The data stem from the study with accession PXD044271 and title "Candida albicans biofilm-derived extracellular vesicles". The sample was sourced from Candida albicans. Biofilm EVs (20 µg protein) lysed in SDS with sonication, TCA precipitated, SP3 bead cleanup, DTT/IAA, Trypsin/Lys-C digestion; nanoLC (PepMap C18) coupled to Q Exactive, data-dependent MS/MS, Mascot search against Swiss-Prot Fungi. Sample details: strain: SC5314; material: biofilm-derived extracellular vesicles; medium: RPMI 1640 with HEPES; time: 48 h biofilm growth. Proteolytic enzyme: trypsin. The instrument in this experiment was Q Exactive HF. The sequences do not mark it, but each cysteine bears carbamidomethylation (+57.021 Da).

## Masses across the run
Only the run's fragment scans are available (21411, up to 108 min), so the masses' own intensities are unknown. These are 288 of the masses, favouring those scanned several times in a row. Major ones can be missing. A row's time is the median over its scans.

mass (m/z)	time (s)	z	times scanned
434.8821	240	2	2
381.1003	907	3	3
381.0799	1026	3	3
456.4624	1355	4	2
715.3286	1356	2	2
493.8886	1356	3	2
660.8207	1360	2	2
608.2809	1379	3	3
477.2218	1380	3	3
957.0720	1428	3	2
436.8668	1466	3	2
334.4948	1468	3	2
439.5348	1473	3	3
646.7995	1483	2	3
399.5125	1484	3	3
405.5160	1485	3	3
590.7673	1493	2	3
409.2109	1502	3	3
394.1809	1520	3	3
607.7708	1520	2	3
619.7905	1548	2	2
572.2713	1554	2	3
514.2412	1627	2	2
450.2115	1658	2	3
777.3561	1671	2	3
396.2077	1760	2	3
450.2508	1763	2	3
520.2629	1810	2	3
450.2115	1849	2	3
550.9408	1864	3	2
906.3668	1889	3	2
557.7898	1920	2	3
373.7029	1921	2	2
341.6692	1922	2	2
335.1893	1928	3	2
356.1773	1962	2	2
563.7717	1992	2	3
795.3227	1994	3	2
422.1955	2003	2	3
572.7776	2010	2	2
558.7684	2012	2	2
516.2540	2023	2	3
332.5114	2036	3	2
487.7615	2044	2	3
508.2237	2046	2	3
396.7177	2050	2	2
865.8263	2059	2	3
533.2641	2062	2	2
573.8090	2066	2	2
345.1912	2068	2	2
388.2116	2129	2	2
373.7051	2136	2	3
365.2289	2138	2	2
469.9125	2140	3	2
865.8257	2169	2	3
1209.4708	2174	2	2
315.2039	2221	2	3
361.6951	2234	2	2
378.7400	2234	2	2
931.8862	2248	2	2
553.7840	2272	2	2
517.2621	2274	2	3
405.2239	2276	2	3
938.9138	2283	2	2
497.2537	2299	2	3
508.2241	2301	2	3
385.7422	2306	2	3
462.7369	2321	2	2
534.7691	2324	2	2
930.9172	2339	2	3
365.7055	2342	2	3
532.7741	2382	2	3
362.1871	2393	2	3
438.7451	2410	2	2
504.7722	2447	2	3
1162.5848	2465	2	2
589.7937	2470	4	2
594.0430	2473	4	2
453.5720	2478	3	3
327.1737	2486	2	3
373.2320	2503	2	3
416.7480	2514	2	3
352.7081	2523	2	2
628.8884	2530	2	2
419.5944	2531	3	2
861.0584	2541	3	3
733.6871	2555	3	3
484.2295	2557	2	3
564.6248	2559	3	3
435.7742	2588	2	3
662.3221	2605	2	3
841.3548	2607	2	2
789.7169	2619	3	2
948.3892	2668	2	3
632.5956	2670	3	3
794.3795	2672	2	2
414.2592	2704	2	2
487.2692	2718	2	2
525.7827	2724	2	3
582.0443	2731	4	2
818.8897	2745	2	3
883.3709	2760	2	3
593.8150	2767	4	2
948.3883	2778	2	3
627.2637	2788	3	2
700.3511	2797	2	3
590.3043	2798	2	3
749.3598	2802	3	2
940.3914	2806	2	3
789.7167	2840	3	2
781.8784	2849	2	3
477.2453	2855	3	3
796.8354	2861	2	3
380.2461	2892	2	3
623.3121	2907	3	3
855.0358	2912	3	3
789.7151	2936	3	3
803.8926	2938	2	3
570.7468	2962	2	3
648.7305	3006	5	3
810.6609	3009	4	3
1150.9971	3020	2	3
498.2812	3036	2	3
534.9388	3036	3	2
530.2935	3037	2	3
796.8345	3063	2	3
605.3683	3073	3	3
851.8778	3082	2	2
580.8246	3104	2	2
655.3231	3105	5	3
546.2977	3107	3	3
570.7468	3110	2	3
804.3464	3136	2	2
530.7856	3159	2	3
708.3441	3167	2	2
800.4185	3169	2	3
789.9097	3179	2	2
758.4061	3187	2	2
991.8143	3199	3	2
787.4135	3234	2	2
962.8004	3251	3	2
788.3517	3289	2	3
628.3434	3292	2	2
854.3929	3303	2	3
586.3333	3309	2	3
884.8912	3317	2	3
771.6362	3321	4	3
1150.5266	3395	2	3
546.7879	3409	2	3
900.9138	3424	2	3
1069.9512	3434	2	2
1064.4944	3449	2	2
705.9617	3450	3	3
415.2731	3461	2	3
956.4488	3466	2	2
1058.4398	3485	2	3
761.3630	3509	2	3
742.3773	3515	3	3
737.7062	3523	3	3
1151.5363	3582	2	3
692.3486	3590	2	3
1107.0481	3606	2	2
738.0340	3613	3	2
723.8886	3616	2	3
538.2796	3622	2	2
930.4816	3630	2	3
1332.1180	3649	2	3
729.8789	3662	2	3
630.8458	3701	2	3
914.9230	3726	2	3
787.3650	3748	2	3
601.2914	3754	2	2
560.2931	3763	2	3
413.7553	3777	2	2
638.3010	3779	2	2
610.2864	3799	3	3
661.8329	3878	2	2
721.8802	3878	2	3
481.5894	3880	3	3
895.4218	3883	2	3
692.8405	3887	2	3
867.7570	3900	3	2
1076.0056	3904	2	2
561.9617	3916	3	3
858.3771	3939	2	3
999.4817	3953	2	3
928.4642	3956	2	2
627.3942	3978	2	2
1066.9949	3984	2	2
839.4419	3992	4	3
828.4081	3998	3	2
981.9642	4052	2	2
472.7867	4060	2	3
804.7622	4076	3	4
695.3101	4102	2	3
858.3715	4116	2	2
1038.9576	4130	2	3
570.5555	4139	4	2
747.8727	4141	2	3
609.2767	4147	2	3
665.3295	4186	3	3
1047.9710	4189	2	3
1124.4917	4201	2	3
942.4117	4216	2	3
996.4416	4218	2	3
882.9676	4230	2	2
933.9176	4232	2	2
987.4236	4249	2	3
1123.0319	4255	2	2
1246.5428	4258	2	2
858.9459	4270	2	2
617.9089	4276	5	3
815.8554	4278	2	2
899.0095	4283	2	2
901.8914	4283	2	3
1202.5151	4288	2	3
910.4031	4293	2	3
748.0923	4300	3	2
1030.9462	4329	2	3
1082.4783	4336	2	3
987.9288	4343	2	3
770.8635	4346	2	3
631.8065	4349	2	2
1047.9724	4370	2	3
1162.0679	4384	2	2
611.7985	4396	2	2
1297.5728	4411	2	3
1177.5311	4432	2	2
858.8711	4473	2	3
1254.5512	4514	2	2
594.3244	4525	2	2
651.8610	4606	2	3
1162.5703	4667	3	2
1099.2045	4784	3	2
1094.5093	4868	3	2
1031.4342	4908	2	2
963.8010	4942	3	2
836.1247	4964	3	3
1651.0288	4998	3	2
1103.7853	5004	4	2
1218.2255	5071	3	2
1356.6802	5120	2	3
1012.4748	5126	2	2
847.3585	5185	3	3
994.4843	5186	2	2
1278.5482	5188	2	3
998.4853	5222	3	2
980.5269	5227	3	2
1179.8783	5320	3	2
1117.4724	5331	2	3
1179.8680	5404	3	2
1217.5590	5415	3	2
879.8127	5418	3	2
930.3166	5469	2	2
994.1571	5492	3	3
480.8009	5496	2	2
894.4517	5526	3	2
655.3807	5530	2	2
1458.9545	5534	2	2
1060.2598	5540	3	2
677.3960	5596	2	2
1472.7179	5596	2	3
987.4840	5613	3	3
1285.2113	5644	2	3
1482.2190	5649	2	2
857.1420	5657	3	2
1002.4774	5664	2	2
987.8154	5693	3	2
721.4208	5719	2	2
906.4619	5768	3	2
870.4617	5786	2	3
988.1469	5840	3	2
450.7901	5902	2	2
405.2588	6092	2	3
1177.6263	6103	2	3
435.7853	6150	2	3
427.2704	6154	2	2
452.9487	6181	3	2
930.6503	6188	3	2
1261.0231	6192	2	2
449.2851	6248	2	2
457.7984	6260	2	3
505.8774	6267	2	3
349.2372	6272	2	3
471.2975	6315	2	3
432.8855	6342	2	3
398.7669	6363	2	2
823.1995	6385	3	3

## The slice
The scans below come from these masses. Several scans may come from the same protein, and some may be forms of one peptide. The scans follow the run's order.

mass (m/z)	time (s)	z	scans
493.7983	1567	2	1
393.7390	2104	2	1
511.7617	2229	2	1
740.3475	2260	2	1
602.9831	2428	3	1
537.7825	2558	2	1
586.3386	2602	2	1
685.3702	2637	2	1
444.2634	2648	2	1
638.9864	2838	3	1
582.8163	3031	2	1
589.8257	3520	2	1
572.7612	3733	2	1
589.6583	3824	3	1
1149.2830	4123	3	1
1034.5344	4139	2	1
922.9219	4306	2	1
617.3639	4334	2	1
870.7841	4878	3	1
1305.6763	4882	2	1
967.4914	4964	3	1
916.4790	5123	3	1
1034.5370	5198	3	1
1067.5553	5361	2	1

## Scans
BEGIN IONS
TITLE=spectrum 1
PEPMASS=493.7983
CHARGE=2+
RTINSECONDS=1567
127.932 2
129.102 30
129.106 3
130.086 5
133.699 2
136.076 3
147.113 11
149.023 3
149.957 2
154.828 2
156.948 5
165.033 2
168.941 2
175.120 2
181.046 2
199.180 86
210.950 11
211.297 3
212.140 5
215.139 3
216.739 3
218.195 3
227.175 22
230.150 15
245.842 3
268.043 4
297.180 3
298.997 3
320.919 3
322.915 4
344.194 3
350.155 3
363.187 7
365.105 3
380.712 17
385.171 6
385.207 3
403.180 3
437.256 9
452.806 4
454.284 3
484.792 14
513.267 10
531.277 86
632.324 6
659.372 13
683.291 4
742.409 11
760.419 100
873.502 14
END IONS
Peptide: LITKPASEK
ID confidence: almost certain
Other candidates: none close
Protein: Isocitrate dehydrogenase [NAD] subunit 2, mitochondrial (IDH2, A0A1D8PGS5)
What each peak is:
147.113 → y1
363.187 → y3
531.277 → y5
659.372 → y6
760.419 → y7
380.712 → y7++
873.502 → y8
437.256 → y8++
227.175 → b2
129.102 → y1-H2O
130.086 → y1-NH3
513.267 → y5-H2O
742.409 → y7-H2O
199.180 → a2
484.792 → parent-H2O++
212.140 → internal TK-H2O
215.139 → internal IT
230.150 → internal TK
385.171 → internal PASE

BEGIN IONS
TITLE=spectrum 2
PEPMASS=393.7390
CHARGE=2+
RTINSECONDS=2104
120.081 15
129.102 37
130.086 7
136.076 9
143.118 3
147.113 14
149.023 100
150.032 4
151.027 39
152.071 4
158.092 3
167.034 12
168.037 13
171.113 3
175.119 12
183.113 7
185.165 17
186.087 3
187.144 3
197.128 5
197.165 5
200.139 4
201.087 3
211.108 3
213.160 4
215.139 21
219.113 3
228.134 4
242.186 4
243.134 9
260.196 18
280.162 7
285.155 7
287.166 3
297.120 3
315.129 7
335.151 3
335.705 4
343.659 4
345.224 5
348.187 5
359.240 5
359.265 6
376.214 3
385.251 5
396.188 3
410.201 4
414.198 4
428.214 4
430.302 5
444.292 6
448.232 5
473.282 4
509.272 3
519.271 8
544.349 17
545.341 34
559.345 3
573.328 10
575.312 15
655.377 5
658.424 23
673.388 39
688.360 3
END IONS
Peptide: IENAVLK
ID confidence: almost certain
Other candidates: none close
Protein: Isocitrate dehydrogenase [NAD] subunit 2, mitochondrial (IDH2, A0A1D8PGS5)
What each peak is:
147.113 → y1
260.196 → y2
359.265 → y3
430.302 → y4
544.349 → y5
673.388 → y6
243.134 → b2
428.214 → b4
129.102 → y1-H2O
130.086 → y1-NH3
242.186 → y2-H2O
655.377 → y6-H2O
410.201 → b4-H2O
509.272 → b5-H2O
215.139 → a2
285.155 → internal NAV
297.120 → internal ENA-H2O
315.129 → internal ENA
414.198 → internal ENAV

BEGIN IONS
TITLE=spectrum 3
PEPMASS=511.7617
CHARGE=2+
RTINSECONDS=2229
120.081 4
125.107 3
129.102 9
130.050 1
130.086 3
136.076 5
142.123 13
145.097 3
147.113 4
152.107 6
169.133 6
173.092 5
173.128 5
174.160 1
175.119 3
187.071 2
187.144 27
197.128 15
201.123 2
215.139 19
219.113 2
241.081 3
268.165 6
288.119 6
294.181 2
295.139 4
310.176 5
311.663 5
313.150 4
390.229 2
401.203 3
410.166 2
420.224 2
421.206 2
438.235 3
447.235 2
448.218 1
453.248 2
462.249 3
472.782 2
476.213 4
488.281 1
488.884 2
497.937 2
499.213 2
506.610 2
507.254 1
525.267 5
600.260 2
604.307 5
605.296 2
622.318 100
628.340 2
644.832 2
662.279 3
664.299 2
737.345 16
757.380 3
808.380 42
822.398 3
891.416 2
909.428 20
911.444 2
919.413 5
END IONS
Peptide: LTADPSQYK
ID confidence: almost certain
Other candidates: none close
Protein: Isocitrate dehydrogenase [NAD] subunit 2, mitochondrial (IDH2, A0A1D8PGS5)
What each peak is:
147.113 → y1
310.176 → y2
438.235 → y3
525.267 → y4
622.318 → y5
311.663 → y5++
737.345 → y6
808.380 → y7
909.428 → y8
215.139 → b2
401.203 → b4
129.102 → y1-H2O
130.086 → y1-NH3
420.224 → y3-H2O
421.206 → y3-NH3
507.254 → y4-H2O
604.307 → y5-H2O
605.296 → y5-NH3
891.416 → y8-H2O
197.128 → b2-H2O
268.165 → b3-H2O
187.144 → a2
145.097 → internal TA-CO
173.092 → internal TA
187.071 → internal AD
288.119 → internal TAD
295.139 → internal PSQ-H2O
313.150 → internal PSQ
476.213 → internal PSQY
136.076 → immonium Y

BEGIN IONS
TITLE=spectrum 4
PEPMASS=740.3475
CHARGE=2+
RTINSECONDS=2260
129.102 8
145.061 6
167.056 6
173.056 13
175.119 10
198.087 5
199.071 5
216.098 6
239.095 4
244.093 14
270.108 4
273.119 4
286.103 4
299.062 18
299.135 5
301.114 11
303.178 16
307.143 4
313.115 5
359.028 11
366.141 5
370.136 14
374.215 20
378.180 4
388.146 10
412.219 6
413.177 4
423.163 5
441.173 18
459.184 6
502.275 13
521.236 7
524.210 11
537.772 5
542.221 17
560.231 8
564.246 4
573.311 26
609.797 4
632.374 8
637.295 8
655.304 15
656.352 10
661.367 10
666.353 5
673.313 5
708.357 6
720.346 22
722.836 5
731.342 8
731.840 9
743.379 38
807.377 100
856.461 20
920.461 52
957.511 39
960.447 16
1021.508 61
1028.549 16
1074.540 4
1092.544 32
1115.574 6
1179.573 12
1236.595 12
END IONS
Peptide: DGAGSATLSM(ox)AQAGAR
ID confidence: almost certain
Other candidates: none close
Protein: Malate dehydrogenase (MDH1-1, Q5AMP4)
What each peak is:
175.119 → y1
303.178 → y3
374.215 → y4
502.275 → y5
573.311 → y6
720.346 → y7
807.377 → y8
920.461 → y9
1021.508 → y10
1092.544 → y11
1179.573 → y12
1236.595 → y13
173.056 → b2
244.093 → b3
301.114 → b4
388.146 → b5
459.184 → b6
560.231 → b7
673.313 → b8
656.352 → y7-CH4SO
743.379 → y8-CH4SO
856.461 → y9-CH4SO
957.511 → y10-CH4SO
1028.549 → y11-CH4SO
1074.540 → y11-H2O
537.772 → y11-H2O++
1115.574 → y12-CH4SO
609.797 → y13-H2O++
370.136 → b5-H2O
441.173 → b6-H2O
542.221 → b7-H2O
655.304 → b8-H2O
145.061 → a2
216.098 → a3
273.119 → a4
731.342 → parent-H2O++
731.840 → parent-H2O++ isotope
Apparently also in the isolation window: KYNDPLADADACK, charge 2, m/z 740.84; its peaks: y2 307.143, y3 378.180, b4 521.236, y5 564.246, y9 960.447

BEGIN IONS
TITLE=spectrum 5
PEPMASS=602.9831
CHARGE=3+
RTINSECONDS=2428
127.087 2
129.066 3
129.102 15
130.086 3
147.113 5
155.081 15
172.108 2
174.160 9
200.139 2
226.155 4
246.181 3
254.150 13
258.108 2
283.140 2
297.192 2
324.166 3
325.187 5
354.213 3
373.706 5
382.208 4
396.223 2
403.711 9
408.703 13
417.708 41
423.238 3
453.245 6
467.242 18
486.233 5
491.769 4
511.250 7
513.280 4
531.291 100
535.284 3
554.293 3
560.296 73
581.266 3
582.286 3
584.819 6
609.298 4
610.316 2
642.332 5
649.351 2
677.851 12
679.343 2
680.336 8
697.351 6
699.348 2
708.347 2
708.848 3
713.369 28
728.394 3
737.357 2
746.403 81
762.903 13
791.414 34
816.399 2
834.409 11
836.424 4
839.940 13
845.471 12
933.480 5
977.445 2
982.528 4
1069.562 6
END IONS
Peptide: GAPGVAADVSHVPTNSTVK
ID confidence: almost certain
Other candidates: none close
Protein: Malate dehydrogenase (MDH1-1, Q5AMP4)
What each peak is:
147.113 → y1
246.181 → y2
649.351 → y6
746.403 → y7
373.706 → y7++
845.471 → y8
423.238 → y8++
982.528 → y9
491.769 → y9++
1069.562 → y10
535.284 → y10++
584.819 → y11++
642.332 → y12++
677.851 → y13++
713.369 → y14++
762.903 → y15++
791.414 → y16++
839.940 → y17++
560.296 → y17+++
129.066 → b2
283.140 → b4
382.208 → b5
453.245 → b6
129.102 → y1-H2O
130.086 → y1-NH3
728.394 → y7-H2O
354.213 → a5
254.150 → internal PGV
258.108 → internal AAD
324.166 → internal VSH
325.187 → internal APGV
396.223 → internal PGVAA
511.250 → internal PGVAAD

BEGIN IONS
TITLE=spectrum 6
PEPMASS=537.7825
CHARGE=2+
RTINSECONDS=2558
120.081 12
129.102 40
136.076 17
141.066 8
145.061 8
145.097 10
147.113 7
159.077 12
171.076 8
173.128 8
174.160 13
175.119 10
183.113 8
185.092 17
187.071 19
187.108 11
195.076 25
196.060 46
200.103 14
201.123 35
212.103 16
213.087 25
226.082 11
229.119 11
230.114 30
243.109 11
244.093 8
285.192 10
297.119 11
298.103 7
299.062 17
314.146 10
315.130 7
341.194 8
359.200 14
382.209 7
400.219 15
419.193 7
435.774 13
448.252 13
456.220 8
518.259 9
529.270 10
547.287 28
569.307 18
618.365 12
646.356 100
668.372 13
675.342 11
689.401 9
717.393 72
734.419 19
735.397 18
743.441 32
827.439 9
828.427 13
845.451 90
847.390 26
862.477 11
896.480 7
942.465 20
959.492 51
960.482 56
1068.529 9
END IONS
Peptide: KGVDFVAQNP
ID confidence: almost certain
Other candidates: none close
Protein: Malate dehydrogenase (MDH1-1, Q5AMP4)
What each peak is:
230.114 → y2
675.342 → y6
285.192 → b3
400.219 → b4
547.287 → b5
646.356 → b6
717.393 → b7
359.200 → b7++
845.451 → b8
959.492 → b9
212.103 → y2-H2O
213.087 → y2-NH3
382.209 → b4-H2O
827.439 → b8-H2O
828.427 → b8-NH3
942.465 → b9-NH3
618.365 → a6
689.401 → a7
529.270 → parent-NH3++
200.103 → internal AQ
243.109 → internal QN
314.146 → internal AQN
419.193 → internal GVDF
120.081 → immonium F
Apparently also in the isolation window: GEVTASGDDLVIDGHK, charge 3, m/z 538.27; its peaks: y1 147.113, b2 187.071, y3 341.194, y4 456.220, y5 569.307, y6 668.372, y8 896.480, y10 1068.529

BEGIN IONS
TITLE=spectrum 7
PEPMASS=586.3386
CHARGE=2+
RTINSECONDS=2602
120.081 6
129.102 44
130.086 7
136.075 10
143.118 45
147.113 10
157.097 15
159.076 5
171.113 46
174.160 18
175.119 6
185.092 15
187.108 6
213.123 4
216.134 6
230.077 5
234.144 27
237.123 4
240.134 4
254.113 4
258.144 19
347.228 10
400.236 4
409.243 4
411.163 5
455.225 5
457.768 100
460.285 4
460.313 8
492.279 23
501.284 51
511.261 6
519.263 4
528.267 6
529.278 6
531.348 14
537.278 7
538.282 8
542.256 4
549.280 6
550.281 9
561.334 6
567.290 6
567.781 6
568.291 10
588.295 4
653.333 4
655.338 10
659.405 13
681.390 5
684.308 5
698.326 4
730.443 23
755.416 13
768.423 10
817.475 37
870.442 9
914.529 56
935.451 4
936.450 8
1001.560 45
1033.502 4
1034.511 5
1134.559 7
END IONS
Peptide: AVSPSAQALISK
ID confidence: almost certain
Other candidates: none close
Protein: Serine hydroxymethyltransferase, mitochondrial (SHM1, O13425)
What each peak is:
147.113 → y1
234.144 → y2
347.228 → y3
460.313 → y4
531.348 → y5
659.405 → y6
730.443 → y7
817.475 → y8
409.243 → y8++
914.529 → y9
457.768 → y9++
1001.560 → y10
501.284 → y10++
171.113 → b2
258.144 → b3
129.102 → y1-H2O
130.086 → y1-NH3
216.134 → y2-H2O
400.236 → y8-H2O++
492.279 → y10-H2O++
240.134 → b3-H2O
143.118 → a2
157.097 → internal SP-CO
159.076 → internal SA
185.092 → internal SP
187.108 → internal VS
455.225 → internal PSAQA

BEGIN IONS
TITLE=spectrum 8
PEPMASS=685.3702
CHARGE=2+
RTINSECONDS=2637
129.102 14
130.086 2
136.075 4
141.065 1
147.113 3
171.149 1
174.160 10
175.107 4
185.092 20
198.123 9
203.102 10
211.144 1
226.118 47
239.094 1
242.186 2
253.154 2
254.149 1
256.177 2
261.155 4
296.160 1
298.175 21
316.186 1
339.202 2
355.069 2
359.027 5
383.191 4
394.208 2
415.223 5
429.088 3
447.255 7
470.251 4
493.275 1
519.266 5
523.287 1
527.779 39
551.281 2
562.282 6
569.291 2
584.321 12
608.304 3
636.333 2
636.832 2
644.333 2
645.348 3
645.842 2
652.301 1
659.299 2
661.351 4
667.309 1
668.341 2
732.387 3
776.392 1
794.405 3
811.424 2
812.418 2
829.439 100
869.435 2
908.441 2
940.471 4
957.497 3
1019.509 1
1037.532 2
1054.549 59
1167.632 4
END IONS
Peptide: TTLPQPAVDSVNK
ID confidence: almost certain
Other candidates: none close
Protein: Isocitrate dehydrogenase [NAD] subunit 2, mitochondrial (IDH2, A0A1D8PGS5)
What each peak is:
147.113 → y1
261.155 → y2
447.255 → y4
562.282 → y5
661.351 → y6
732.387 → y7
829.439 → y8
415.223 → y8++
957.497 → y9
1054.549 → y10
527.779 → y10++
1167.632 → y11
584.321 → y11++
203.102 → b2
316.186 → b3
129.102 → y1-H2O
130.086 → y1-NH3
811.424 → y8-H2O
812.418 → y8-NH3
940.471 → y9-NH3
470.251 → y9-H2O++
1037.532 → y10-NH3
519.266 → y10-NH3++
185.092 → b2-H2O
298.175 → b3-H2O
523.287 → b5-H2O
175.107 → a2
198.123 → internal PQ-CO
211.144 → internal LP
226.118 → internal PQ
339.202 → internal LPQ
383.191 → internal PAVD
394.208 → internal PQPA
493.275 → internal PQPAV
569.291 → internal PAVDSV
608.304 → internal PQPAVD

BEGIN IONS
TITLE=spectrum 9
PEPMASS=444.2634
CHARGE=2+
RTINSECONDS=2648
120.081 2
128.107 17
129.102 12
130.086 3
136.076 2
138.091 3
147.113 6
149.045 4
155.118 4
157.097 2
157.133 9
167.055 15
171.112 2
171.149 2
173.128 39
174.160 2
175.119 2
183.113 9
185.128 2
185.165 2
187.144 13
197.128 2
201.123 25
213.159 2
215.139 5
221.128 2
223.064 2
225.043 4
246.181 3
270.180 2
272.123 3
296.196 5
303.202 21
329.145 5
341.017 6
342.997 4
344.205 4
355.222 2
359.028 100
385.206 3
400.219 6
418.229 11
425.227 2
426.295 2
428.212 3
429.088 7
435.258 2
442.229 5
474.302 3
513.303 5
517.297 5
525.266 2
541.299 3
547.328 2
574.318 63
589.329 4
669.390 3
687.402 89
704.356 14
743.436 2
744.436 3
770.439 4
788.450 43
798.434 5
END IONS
Peptide: VTLGVDGVK
ID confidence: almost certain
Other candidates: none close
Protein: Malate dehydrogenase (MDH1-1, Q5AMP4)
What each peak is:
147.113 → y1
246.181 → y2
303.202 → y3
418.229 → y4
517.297 → y5
574.318 → y6
687.402 → y7
344.205 → y7++
788.450 → y8
201.123 → b2
129.102 → y1-H2O
130.086 → y1-NH3
400.219 → y4-H2O
669.390 → y7-H2O
770.439 → y8-H2O
183.113 → b2-H2O
296.196 → b3-H2O
173.128 → a2
435.258 → parent-H2O++
157.097 → internal GV
171.112 → internal LG
187.144 → internal TL-CO
197.128 → internal TL-H2O
215.139 → internal TL
270.180 → internal LGV
272.123 → internal GVD
329.145 → internal GVDG
385.206 → internal LGVD

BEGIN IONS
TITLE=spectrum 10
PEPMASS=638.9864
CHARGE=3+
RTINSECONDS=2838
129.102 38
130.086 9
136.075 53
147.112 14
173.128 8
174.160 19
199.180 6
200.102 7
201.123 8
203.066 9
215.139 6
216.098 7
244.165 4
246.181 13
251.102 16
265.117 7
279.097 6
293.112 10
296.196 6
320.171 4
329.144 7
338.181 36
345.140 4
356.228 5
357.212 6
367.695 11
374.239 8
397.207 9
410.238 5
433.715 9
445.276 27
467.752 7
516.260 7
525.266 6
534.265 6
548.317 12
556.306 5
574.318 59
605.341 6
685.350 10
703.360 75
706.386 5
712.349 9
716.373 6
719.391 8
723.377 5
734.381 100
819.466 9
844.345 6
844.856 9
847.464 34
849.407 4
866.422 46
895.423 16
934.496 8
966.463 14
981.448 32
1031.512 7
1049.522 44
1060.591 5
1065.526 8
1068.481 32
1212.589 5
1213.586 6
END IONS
Peptide: TVHPIGEISDYEEAQVK
ID confidence: almost certain
Other candidates: none close
Protein: Malate dehydrogenase (MDH1-1, Q5AMP4)
What each peak is:
147.112 → y1
246.181 → y2
374.239 → y3
445.276 → y4
574.318 → y5
703.360 → y6
866.422 → y7
433.715 → y7++
981.448 → y8
1068.481 → y9
201.123 → b2
338.181 → b3
548.317 → b5
605.341 → b6
734.381 → b7
367.695 → b7++
847.464 → b8
934.496 → b9
467.752 → b9++
1049.522 → b10
525.266 → b10++
1212.589 → b11
129.102 → y1-H2O
130.086 → y1-NH3
356.228 → y3-H2O
357.212 → y3-NH3
556.306 → y5-H2O
685.350 → y6-H2O
320.171 → b3-H2O
716.373 → b7-H2O
1031.512 → b10-H2O
516.260 → b10-H2O++
173.128 → a2
706.386 → a7
819.466 → a8
200.102 → internal AQ
203.066 → internal SD
251.102 → internal DY-CO
265.117 → internal YE-CO
279.097 → internal DY
293.112 → internal YE
329.144 → internal EAQ
397.207 → internal PIGE
136.075 → immonium Y
1213.586 → b11 isotope

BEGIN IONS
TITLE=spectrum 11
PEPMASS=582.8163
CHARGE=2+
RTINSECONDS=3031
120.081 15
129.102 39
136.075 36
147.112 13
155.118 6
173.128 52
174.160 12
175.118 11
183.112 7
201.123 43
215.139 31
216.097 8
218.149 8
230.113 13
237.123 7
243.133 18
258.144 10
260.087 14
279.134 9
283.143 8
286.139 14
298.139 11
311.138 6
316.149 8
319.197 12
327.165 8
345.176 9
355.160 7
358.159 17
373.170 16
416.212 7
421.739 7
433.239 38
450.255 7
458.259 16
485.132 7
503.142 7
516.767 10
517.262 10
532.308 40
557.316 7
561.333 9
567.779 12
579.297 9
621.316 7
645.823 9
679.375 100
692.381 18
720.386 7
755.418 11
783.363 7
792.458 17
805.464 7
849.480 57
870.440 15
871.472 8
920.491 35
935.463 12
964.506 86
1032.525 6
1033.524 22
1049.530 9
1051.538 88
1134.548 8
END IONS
Peptide: LSDGLFVNTAK
ID confidence: almost certain
Other candidates: none close
Protein: Isocitrate dehydrogenase [NAD] subunit 2, mitochondrial (IDH2, A0A1D8PGS5)
What each peak is:
147.112 → y1
218.149 → y2
319.197 → y3
433.239 → y4
532.308 → y5
679.375 → y6
792.458 → y7
849.480 → y8
964.506 → y9
1051.538 → y10
201.123 → b2
316.149 → b3
373.170 → b4
129.102 → y1-H2O
416.212 → y4-NH3
258.144 → y5-NH3++
1033.524 → y10-H2O
517.262 → y10-H2O++
183.112 → b2-H2O
298.139 → b3-H2O
355.160 → b4-H2O
173.128 → a2
345.176 → a4
216.097 → internal NT
260.087 → internal SDG
286.139 → internal DGL
120.081 → immonium F

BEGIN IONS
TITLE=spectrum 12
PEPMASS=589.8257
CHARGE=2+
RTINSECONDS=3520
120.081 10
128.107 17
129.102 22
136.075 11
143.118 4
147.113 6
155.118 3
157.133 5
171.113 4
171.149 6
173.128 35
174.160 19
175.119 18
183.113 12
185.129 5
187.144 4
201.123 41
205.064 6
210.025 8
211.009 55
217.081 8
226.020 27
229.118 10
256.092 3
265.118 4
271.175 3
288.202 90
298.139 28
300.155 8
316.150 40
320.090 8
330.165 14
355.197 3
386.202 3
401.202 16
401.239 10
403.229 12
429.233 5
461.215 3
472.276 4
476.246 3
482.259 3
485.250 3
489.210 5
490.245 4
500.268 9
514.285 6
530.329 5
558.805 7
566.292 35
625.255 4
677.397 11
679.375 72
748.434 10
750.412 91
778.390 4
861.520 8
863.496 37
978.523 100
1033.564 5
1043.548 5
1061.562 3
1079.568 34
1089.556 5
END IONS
Peptide: VTDLALYDIR
ID confidence: almost certain
Other candidates: none close
Protein: Malate dehydrogenase (MDH1-1, Q5AMP4)
What each peak is:
175.119 → y1
288.202 → y2
403.229 → y3
566.292 → y4
679.375 → y5
750.412 → y6
863.496 → y7
978.523 → y8
1079.568 → y9
201.123 → b2
316.150 → b3
429.233 → b4
500.268 → b5
271.175 → y2-NH3
386.202 → y3-NH3
1061.562 → y9-H2O
183.113 → b2-H2O
298.139 → b3-H2O
482.259 → b5-H2O
173.128 → a2
401.239 → a4
472.276 → a5
157.133 → internal LA-CO
185.129 → internal LA
217.081 → internal TD
229.118 → internal DL
300.155 → internal DLA
330.165 → internal TDL
401.202 → internal TDLA
136.075 → immonium Y

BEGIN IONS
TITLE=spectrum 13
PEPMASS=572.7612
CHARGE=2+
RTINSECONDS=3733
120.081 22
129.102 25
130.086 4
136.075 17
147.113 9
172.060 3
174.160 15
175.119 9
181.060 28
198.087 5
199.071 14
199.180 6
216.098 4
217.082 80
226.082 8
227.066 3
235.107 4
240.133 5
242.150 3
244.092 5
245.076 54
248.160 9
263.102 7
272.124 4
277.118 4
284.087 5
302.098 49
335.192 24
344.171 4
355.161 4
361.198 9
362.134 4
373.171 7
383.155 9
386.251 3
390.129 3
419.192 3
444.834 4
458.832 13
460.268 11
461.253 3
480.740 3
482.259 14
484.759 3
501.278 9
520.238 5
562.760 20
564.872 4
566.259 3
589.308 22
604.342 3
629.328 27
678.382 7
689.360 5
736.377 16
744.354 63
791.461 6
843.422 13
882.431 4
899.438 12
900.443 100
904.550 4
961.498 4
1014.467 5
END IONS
Peptide: DEGVDFFSTK
ID confidence: almost certain
Other candidates: none close
Protein: Malate dehydrogenase (MDH1-1, Q5AMP4)
What each peak is:
147.113 → y1
248.160 → y2
335.192 → y3
482.259 → y4
629.328 → y5
744.354 → y6
843.422 → y7
900.443 → y8
245.076 → b2
302.098 → b3
129.102 → y1-H2O
130.086 → y1-NH3
882.431 → y8-H2O
227.066 → b2-H2O
284.087 → b3-H2O
383.155 → b4-H2O
217.082 → a2
235.107 → internal FS
263.102 → internal DF
272.124 → internal GVD
419.192 → internal GVDF
120.081 → immonium F

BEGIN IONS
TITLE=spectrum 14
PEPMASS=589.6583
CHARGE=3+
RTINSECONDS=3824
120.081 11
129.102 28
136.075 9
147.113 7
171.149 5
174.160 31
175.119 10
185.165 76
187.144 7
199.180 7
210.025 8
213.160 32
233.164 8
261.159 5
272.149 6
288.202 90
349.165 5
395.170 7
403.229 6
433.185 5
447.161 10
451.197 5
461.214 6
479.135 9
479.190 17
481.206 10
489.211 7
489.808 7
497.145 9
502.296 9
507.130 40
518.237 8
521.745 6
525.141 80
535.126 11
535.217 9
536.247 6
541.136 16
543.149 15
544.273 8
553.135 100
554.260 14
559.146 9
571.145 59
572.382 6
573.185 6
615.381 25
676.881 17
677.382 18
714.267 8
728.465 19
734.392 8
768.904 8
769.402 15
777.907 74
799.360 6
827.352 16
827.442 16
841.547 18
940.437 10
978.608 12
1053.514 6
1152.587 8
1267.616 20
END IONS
Peptide: LVSDGTDTHLILVDLR
ID confidence: almost certain
Other candidates: none close
Protein: Serine hydroxymethyltransferase, mitochondrial (SHM1, O13425)
What each peak is:
175.119 → y1
288.202 → y2
403.229 → y3
502.296 → y4
615.381 → y5
728.465 → y6
841.547 → y7
978.608 → y8
489.808 → y8++
676.881 → y12++
734.392 → y13++
777.907 → y14++
827.442 → y15++
213.160 → b2
1152.587 → b11
768.904 → y14-H2O++
769.402 → y14-NH3++
185.165 → a2
677.382 → y12++ isotope

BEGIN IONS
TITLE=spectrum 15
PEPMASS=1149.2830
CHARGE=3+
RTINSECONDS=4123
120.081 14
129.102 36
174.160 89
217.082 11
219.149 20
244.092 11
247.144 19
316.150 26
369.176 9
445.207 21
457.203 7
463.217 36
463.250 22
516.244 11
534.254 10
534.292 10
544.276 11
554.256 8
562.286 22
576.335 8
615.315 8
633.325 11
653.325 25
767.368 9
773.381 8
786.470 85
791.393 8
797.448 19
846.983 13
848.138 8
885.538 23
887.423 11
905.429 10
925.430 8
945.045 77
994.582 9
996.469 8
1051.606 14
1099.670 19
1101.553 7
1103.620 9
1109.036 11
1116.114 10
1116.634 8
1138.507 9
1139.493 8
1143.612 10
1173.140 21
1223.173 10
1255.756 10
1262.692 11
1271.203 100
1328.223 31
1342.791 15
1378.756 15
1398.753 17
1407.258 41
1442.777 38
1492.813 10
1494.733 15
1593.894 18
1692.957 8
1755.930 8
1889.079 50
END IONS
Peptide: FVSEVAGTNPVNENVPVVGGHSGVTIVPLLSQTK
ID confidence: almost certain
Other candidates: none close
Protein: Malate dehydrogenase (MDH1-1, Q5AMP4)
What each peak is:
463.250 → y4
576.335 → y5
786.470 → y7
885.538 → y8
1099.670 → y10
1255.756 → y12
1342.791 → y13
1593.894 → y16
797.448 → y16++
1692.957 → y17
846.983 → y17++
1889.079 → y19
945.045 → y19++
994.582 → y20++
1051.606 → y21++
1116.114 → y22++
1173.140 → y23++
1271.203 → y25++
1328.223 → y26++
1378.756 → y27++
1407.258 → y28++
1442.777 → y29++
247.144 → b2
463.217 → b4
562.286 → b5
633.325 → b6
791.393 → b8
905.429 → b9
1101.553 → b11
129.102 → y1-H2O
1262.692 → y25-NH3++
1398.753 → y28-NH3++
445.207 → b4-H2O
544.276 → b5-H2O
615.315 → b6-H2O
773.381 → b8-H2O
887.423 → b9-H2O
219.149 → a2
534.292 → a5
1143.612 → parent-NH3+++
217.082 → internal SE
244.092 → internal NE
316.150 → internal VSE
457.203 → internal VNEN
554.256 → internal PVNEN
653.325 → internal PVNENV
120.081 → immonium F

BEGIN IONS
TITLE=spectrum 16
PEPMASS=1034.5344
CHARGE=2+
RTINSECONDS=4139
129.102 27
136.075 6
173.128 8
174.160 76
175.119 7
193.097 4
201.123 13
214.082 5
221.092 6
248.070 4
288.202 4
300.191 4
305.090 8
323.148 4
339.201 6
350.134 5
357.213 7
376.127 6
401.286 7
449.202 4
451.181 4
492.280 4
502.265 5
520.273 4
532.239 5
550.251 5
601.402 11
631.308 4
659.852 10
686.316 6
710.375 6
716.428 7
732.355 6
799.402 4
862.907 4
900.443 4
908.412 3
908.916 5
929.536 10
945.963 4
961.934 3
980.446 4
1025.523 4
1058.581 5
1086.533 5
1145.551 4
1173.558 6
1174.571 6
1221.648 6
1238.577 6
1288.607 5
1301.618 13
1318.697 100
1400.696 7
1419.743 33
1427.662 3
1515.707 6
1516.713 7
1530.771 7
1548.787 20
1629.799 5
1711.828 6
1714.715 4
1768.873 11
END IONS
Peptide: SIVGYETPYENVDTVLIR
ID confidence: almost certain
Other candidates: none close
Protein: Isocitrate dehydrogenase [NAD] subunit 2, mitochondrial (IDH2, A0A1D8PGS5)
What each peak is:
175.119 → y1
288.202 → y2
401.286 → y3
601.402 → y5
716.428 → y6
929.536 → y8
1058.581 → y9
1221.648 → y10
1318.697 → y11
659.852 → y11++
1419.743 → y12
710.375 → y12++
1548.787 → y13
1768.873 → y15
201.123 → b2
300.191 → b3
357.213 → b4
520.273 → b5
1530.771 → y13-H2O
339.201 → b4-H2O
502.265 → b5-H2O
631.308 → b6-H2O
732.355 → b7-H2O
173.128 → a2
492.280 → a5
1025.523 → parent-H2O++
193.097 → internal GY-CO
221.092 → internal GY
350.134 → internal GYE
449.202 → internal VGYE
451.181 → internal GYET
136.075 → immonium Y
Apparently also in the isolation window: SCGAFTGETCASQILDVGASWTLTGHSER, charge 3, m/z 1033.47; its peaks: b2 248.070, b3 305.090, b4 376.127, y6 686.316, y7 799.402, y9 1086.533, y10 1173.558, y12 1301.618, y13 1400.696, y14 1515.707

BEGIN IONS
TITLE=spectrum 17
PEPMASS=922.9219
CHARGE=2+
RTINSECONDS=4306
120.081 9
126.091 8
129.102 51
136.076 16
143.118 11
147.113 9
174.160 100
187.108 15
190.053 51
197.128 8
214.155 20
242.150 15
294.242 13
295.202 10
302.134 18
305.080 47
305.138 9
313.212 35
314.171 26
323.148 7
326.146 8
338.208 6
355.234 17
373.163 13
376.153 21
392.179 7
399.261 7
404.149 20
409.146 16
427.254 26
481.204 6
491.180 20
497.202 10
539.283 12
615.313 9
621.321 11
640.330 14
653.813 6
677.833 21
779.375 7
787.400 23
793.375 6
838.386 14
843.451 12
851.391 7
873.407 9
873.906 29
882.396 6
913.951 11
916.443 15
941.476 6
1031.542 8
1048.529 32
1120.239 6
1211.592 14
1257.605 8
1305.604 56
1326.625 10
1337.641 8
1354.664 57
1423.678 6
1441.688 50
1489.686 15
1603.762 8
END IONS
Peptide: (ac)-M(ox)DVSPNNLEFTGSFTK
ID confidence: almost certain
Other candidates: none close
Protein: Phosphatidylinositol-binding protein (CAALFM_C604100WA, A0A1D8PQC2)
What each peak is:
147.113 → y1
539.283 → y5
640.330 → y6
787.400 → y7
916.443 → y8
1257.605 → y11
1354.664 → y12
677.833 → y12++
1441.688 → y13
190.053 → b1
305.080 → b2
404.149 → b3
491.180 → b4
129.102 → y1-H2O
1337.641 → y12-NH3
1423.678 → y13-H2O
376.153 → a3
302.134 → internal DVS
326.146 → internal PNN
120.081 → immonium F

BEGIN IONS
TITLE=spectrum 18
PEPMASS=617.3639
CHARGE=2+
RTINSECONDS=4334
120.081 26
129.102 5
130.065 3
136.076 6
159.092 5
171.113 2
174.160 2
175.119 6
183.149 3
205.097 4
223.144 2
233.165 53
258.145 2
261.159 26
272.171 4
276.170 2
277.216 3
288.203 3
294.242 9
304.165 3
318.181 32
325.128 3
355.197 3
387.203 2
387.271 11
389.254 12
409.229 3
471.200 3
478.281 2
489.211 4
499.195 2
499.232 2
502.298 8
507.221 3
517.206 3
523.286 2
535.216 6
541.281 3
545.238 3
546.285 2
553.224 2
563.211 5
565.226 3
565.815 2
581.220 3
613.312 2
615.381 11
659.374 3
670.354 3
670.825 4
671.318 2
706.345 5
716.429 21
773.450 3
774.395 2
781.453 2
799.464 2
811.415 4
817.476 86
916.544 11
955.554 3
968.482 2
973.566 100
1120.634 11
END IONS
Peptide: LFGVTTLDVLR
ID confidence: highly likely
Other candidates: none close
Protein: Malate dehydrogenase (MDH1-1, Q5AMP4)
What each peak is:
175.119 → y1
288.203 → y2
387.271 → y3
502.298 → y4
615.381 → y5
716.429 → y6
817.476 → y7
916.544 → y8
973.566 → y9
1120.634 → y10
261.159 → b2
318.181 → b3
799.464 → y7-H2O
955.554 → y9-H2O
478.281 → y9-H2O++
233.165 → a2
205.097 → internal FG
258.145 → internal GVT
304.165 → internal FGV
120.081 → immonium F

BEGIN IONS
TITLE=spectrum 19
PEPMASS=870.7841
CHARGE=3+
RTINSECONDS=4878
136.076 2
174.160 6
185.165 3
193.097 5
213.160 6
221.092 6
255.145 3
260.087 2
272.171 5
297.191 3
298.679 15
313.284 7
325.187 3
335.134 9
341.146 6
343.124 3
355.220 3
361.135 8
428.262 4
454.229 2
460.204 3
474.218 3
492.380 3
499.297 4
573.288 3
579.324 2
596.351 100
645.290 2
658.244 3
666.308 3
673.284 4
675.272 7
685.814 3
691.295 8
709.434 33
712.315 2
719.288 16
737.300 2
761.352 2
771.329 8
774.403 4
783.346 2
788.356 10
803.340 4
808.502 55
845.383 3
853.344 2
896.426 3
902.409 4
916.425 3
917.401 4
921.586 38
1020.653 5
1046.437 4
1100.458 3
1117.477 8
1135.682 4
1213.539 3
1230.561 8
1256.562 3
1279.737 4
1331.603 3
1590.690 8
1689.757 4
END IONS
Peptide: GYNPDQIEEALTGSDVIVIPAGVPR
ID confidence: almost certain
Other candidates: none close
Protein: Malate dehydrogenase (MDH1-1, Q5AMP4)
What each peak is:
272.171 → y2
428.262 → y4
499.297 → y5
596.351 → y6
298.679 → y6++
709.434 → y7
355.220 → y7++
808.502 → y8
921.586 → y9
1020.653 → y10
1135.682 → y11
1279.737 → y13
221.092 → b2
335.134 → b3
675.272 → b6
788.356 → b7
917.401 → b8
1046.437 → b9
1117.477 → b10
1230.561 → b11
1331.603 → b12
1590.690 → b15
1689.757 → b16
255.145 → y2-NH3
579.324 → y6-NH3
658.244 → b6-NH3
771.329 → b7-NH3
1100.458 → b10-NH3
1213.539 → b11-NH3
193.097 → a2
185.165 → internal VI-CO
213.160 → internal VI
260.087 → internal GSD
325.187 → internal PAGV
341.146 → internal PDQ
361.135 → internal TGSD
454.229 → internal PDQI
712.315 → internal PDQIEE
136.076 → immonium Y

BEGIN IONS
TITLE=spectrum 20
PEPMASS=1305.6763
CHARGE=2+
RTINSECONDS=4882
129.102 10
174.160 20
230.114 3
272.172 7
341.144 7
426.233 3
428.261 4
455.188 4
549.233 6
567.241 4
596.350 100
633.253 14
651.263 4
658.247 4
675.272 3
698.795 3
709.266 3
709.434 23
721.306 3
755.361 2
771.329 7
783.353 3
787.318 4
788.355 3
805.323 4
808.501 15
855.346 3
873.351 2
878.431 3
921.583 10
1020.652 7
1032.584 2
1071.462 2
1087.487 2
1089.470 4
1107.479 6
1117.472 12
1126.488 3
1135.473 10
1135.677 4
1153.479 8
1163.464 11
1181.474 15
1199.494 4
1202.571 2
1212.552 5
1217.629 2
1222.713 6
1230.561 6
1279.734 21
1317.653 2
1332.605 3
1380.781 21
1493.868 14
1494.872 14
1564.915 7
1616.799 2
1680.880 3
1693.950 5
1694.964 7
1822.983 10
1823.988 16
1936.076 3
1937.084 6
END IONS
The same neutral mass as scan 19, in a different charge state and at about the same time. Recurring here: that scan's y4, y6, y7, y8, y9, y10, y11 and y13.
Peptide: GYNPDQIEEALTGSDVIVIPAGVPR
ID confidence: almost certain
Other candidates: none close
Protein: Malate dehydrogenase (MDH1-1, Q5AMP4)
What each peak is:
272.172 → y2
428.261 → y4
596.350 → y6
709.434 → y7
808.501 → y8
921.583 → y9
1020.652 → y10
1135.677 → y11
1222.713 → y12
1279.734 → y13
1380.781 → y14
1493.868 → y15
1564.915 → y16
1693.950 → y17
1822.983 → y18
1936.076 → y19
675.272 → b6
788.355 → b7
1117.472 → b10
1230.561 → b11
658.247 → b6-NH3
771.329 → b7-NH3
1212.552 → b11-H2O
1202.571 → a11
341.144 → internal PDQ
455.188 → internal NPDQ
1494.872 → y15 isotope
1694.964 → y17 isotope
1823.988 → y18 isotope
1937.084 → y19 isotope

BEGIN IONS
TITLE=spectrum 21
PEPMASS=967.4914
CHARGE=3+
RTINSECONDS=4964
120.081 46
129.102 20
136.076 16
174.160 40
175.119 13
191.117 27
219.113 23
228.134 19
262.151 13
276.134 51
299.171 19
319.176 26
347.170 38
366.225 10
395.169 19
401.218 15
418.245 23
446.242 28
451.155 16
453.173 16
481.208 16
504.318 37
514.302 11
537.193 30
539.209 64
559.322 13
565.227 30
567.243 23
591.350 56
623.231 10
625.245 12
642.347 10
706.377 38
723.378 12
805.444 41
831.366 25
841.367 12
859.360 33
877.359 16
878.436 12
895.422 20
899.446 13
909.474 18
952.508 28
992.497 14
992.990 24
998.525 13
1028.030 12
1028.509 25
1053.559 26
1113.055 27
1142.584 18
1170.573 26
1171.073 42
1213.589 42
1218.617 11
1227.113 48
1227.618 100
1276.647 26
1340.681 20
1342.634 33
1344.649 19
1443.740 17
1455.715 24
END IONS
Peptide: FAGAVLDGLAGEKDVIECTFVDSPLFK selected as M+2
ID confidence: almost certain
Other candidates: none close
Protein: Malate dehydrogenase (MDH1-1, Q5AMP4)
What each peak is:
504.318 → y4
591.350 → y5
706.377 → y6
805.444 → y7
952.508 → y8
1053.559 → y9
1213.589 → y10
1342.634 → y11
1455.715 → y12
992.497 → y17++
1113.055 → y20++
1170.573 → y21++
1227.113 → y22++
1276.647 → y23++
1340.681 → y25++
219.113 → b2
276.134 → b3
347.170 → b4
446.242 → b5
559.322 → b6
1443.740 → b15
129.102 → y1-H2O
191.117 → a2
319.176 → a4
418.245 → a5
228.134 → internal GAV
299.171 → internal AGAV
120.081 → immonium F
992.990 → y17++ isotope
1171.073 → y21++ isotope
1227.618 → y22++ isotope

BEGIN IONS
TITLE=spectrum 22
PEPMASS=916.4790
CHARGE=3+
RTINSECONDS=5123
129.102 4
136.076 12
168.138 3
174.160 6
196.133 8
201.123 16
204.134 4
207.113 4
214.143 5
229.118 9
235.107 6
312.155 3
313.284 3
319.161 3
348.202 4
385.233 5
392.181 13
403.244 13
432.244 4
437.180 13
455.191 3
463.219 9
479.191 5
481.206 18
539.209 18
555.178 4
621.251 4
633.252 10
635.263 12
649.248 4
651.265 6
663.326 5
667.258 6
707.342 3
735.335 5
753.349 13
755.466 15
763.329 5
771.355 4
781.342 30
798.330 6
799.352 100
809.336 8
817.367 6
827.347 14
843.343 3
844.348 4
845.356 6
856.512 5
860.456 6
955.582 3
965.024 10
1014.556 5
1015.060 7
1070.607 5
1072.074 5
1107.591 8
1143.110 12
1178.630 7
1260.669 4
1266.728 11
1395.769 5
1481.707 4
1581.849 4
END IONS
Peptide: DIYAAADVPIHWEPVDVTPLLIDGK
ID confidence: almost certain
Other candidates: none close
Protein: Isocitrate dehydrogenase [NAD] subunit 2, mitochondrial (IDH2, A0A1D8PGS5)
What each peak is:
204.134 → y2
319.161 → y3
432.244 → y4
755.466 → y7
856.512 → y8
955.582 → y9
1070.607 → y10
1266.728 → y12
1395.769 → y13
1581.849 → y14
965.024 → y17++
1014.556 → y18++
1072.074 → y19++
1107.591 → y20++
1143.110 → y21++
1178.630 → y22++
229.118 → b2
392.181 → b3
463.219 → b4
1481.707 → b13
129.102 → y1-H2O
201.123 → a2
312.155 → internal DVP
348.202 → internal PIH
663.326 → internal PIHWE
136.076 → immonium Y
1015.060 → y18++ isotope

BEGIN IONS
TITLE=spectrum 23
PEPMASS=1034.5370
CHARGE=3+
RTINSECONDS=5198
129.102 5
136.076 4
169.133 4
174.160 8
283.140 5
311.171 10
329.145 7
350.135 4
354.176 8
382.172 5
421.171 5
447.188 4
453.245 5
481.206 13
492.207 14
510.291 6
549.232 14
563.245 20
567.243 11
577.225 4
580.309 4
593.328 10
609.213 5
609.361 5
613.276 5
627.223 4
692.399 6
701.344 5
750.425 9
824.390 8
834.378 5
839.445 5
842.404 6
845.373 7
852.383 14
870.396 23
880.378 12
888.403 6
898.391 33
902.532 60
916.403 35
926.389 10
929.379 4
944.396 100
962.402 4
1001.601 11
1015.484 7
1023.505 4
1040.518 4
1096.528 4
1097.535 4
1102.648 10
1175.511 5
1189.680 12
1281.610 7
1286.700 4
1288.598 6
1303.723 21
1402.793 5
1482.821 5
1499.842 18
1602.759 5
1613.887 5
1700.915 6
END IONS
Peptide: AAADYAPNAAVCIISNPVNSTVPIVAEVFK
ID confidence: almost certain
Other candidates: none close
Protein: Malate dehydrogenase (MDH1-1, Q5AMP4)
What each peak is:
593.328 → y5
692.399 → y6
902.532 → y8
1001.601 → y9
1102.648 → y10
1189.680 → y11
1303.723 → y12
1402.793 → y13
1499.842 → y14
750.425 → y14++
1613.887 → y15
1700.915 → y16
329.145 → b4
492.207 → b5
563.245 → b6
845.373 → b9
1015.484 → b11
1175.511 → b12
1288.598 → b13
1602.759 → b16
129.102 → y1-H2O
1286.700 → y12-NH3
1482.821 → y14-NH3
283.140 → internal APN
311.171 → internal NPV
350.135 → internal ADY
354.176 → internal APNA
421.171 → internal AADY
447.188 → internal DYAP
453.245 → internal PNAAV
510.291 → internal PIVAE
609.361 → internal PIVAEV
613.276 → internal PNAAVC
136.076 → immonium Y

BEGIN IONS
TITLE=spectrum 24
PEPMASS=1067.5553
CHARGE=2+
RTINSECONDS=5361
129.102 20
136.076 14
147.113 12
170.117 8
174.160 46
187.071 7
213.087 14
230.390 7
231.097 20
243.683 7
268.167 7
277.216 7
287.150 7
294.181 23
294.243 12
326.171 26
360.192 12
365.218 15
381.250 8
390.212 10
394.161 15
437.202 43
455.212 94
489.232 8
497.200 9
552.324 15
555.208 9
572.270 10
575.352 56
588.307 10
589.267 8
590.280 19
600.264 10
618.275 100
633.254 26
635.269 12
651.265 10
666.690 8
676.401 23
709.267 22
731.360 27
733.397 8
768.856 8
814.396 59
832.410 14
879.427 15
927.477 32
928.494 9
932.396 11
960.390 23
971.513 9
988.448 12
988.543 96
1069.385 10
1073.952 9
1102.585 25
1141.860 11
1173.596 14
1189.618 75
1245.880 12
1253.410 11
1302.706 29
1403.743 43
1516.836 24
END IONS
Peptide: (pyro)-QITEYLTLSNPTNTPLAFK
ID confidence: almost certain
Other candidates: none close
Protein: Phosphatidylinositol-binding protein (CAALFM_C604100WA, A0A1D8PQC2)
What each peak is:
147.113 → y1
294.181 → y2
365.218 → y3
575.352 → y5
676.401 → y6
988.543 → y9
1102.585 → y10
1189.618 → y11
1302.706 → y12
1403.743 → y13
1516.836 → y14
326.171 → b3
455.212 → b4
618.275 → b5
731.360 → b6
832.410 → b7
129.102 → y1-H2O
971.513 → y9-NH3
437.202 → b4-H2O
600.264 → b5-H2O
814.396 → b7-H2O
927.477 → b8-H2O
590.280 → a5
213.087 → internal TE-H2O
231.097 → internal TE
394.161 → internal TEY
136.076 → immonium Y

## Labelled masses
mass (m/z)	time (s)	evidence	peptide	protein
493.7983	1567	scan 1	LITKPASEK	IDH2
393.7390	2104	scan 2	IENAVLK	IDH2
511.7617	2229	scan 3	LTADPSQYK	IDH2
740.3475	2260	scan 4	DGAGSATLSM(ox)AQAGAR	MDH1-1
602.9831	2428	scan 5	GAPGVAADVSHVPTNSTVK	MDH1-1
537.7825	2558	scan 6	KGVDFVAQNP	MDH1-1
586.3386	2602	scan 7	AVSPSAQALISK	SHM1
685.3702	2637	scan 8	TTLPQPAVDSVNK	IDH2
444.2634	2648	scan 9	VTLGVDGVK	MDH1-1
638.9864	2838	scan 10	TVHPIGEISDYEEAQVK	MDH1-1
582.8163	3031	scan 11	LSDGLFVNTAK	IDH2
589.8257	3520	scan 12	VTDLALYDIR	MDH1-1
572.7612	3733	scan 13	DEGVDFFSTK	MDH1-1
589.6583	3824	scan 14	LVSDGTDTHLILVDLR	SHM1
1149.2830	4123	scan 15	FVSEVAGTNPVNENVPVVGGHSGVTIVPLLSQTK	MDH1-1
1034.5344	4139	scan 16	SIVGYETPYENVDTVLIR	IDH2
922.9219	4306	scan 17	(ac)-M(ox)DVSPNNLEFTGSFTK	Phosphatidylinositol-binding protein (A0A1D8PQC2)
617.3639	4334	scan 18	LFGVTTLDVLR	MDH1-1
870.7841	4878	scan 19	GYNPDQIEEALTGSDVIVIPAGVPR	MDH1-1
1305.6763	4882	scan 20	GYNPDQIEEALTGSDVIVIPAGVPR	MDH1-1
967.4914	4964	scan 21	FAGAVLDGLAGEKDVIECTFVDSPLFK selected as M+2	MDH1-1
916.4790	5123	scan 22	DIYAAADVPIHWEPVDVTPLLIDGK	IDH2
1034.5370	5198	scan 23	AAADYAPNAAVCIISNPVNSTVPIVAEVFK	MDH1-1
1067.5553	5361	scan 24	(pyro)-QITEYLTLSNPTNTPLAFK	Phosphatidylinositol-binding protein (A0A1D8PQC2)

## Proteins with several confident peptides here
- Scans 1, 2, 3, 8, 11, 16 and 22: 7 peptides of Isocitrate dehydrogenase [NAD] subunit 2, mitochondrial (IDH2, A0A1D8PGS5). These scans cover residues 58-95, 134-151, 175-183, 211-221, 244-252 and 333-339 of its 369 residues.
- Scans 4, 5, 6, 9, 10, 12, 13, 15, 18, 19, 20, 21 and 23: 12 peptides of Malate dehydrogenase (MDH1-1, Q5AMP4). These scans cover residues 43-96, 119-148, 158-168, 172-205, 233-311 and 323-332 of its 332 residues.
- Scans 7 and 14: 2 peptides of Serine hydroxymethyltransferase, mitochondrial (SHM1, O13425). These scans cover residues 26-37 and 361-376 of its 493 residues.
- Scans 17 and 24: 2 peptides of Phosphatidylinositol-binding protein (CAALFM_C604100WA, A0A1D8PQC2). These scans cover residues 1-35 of its 369 residues.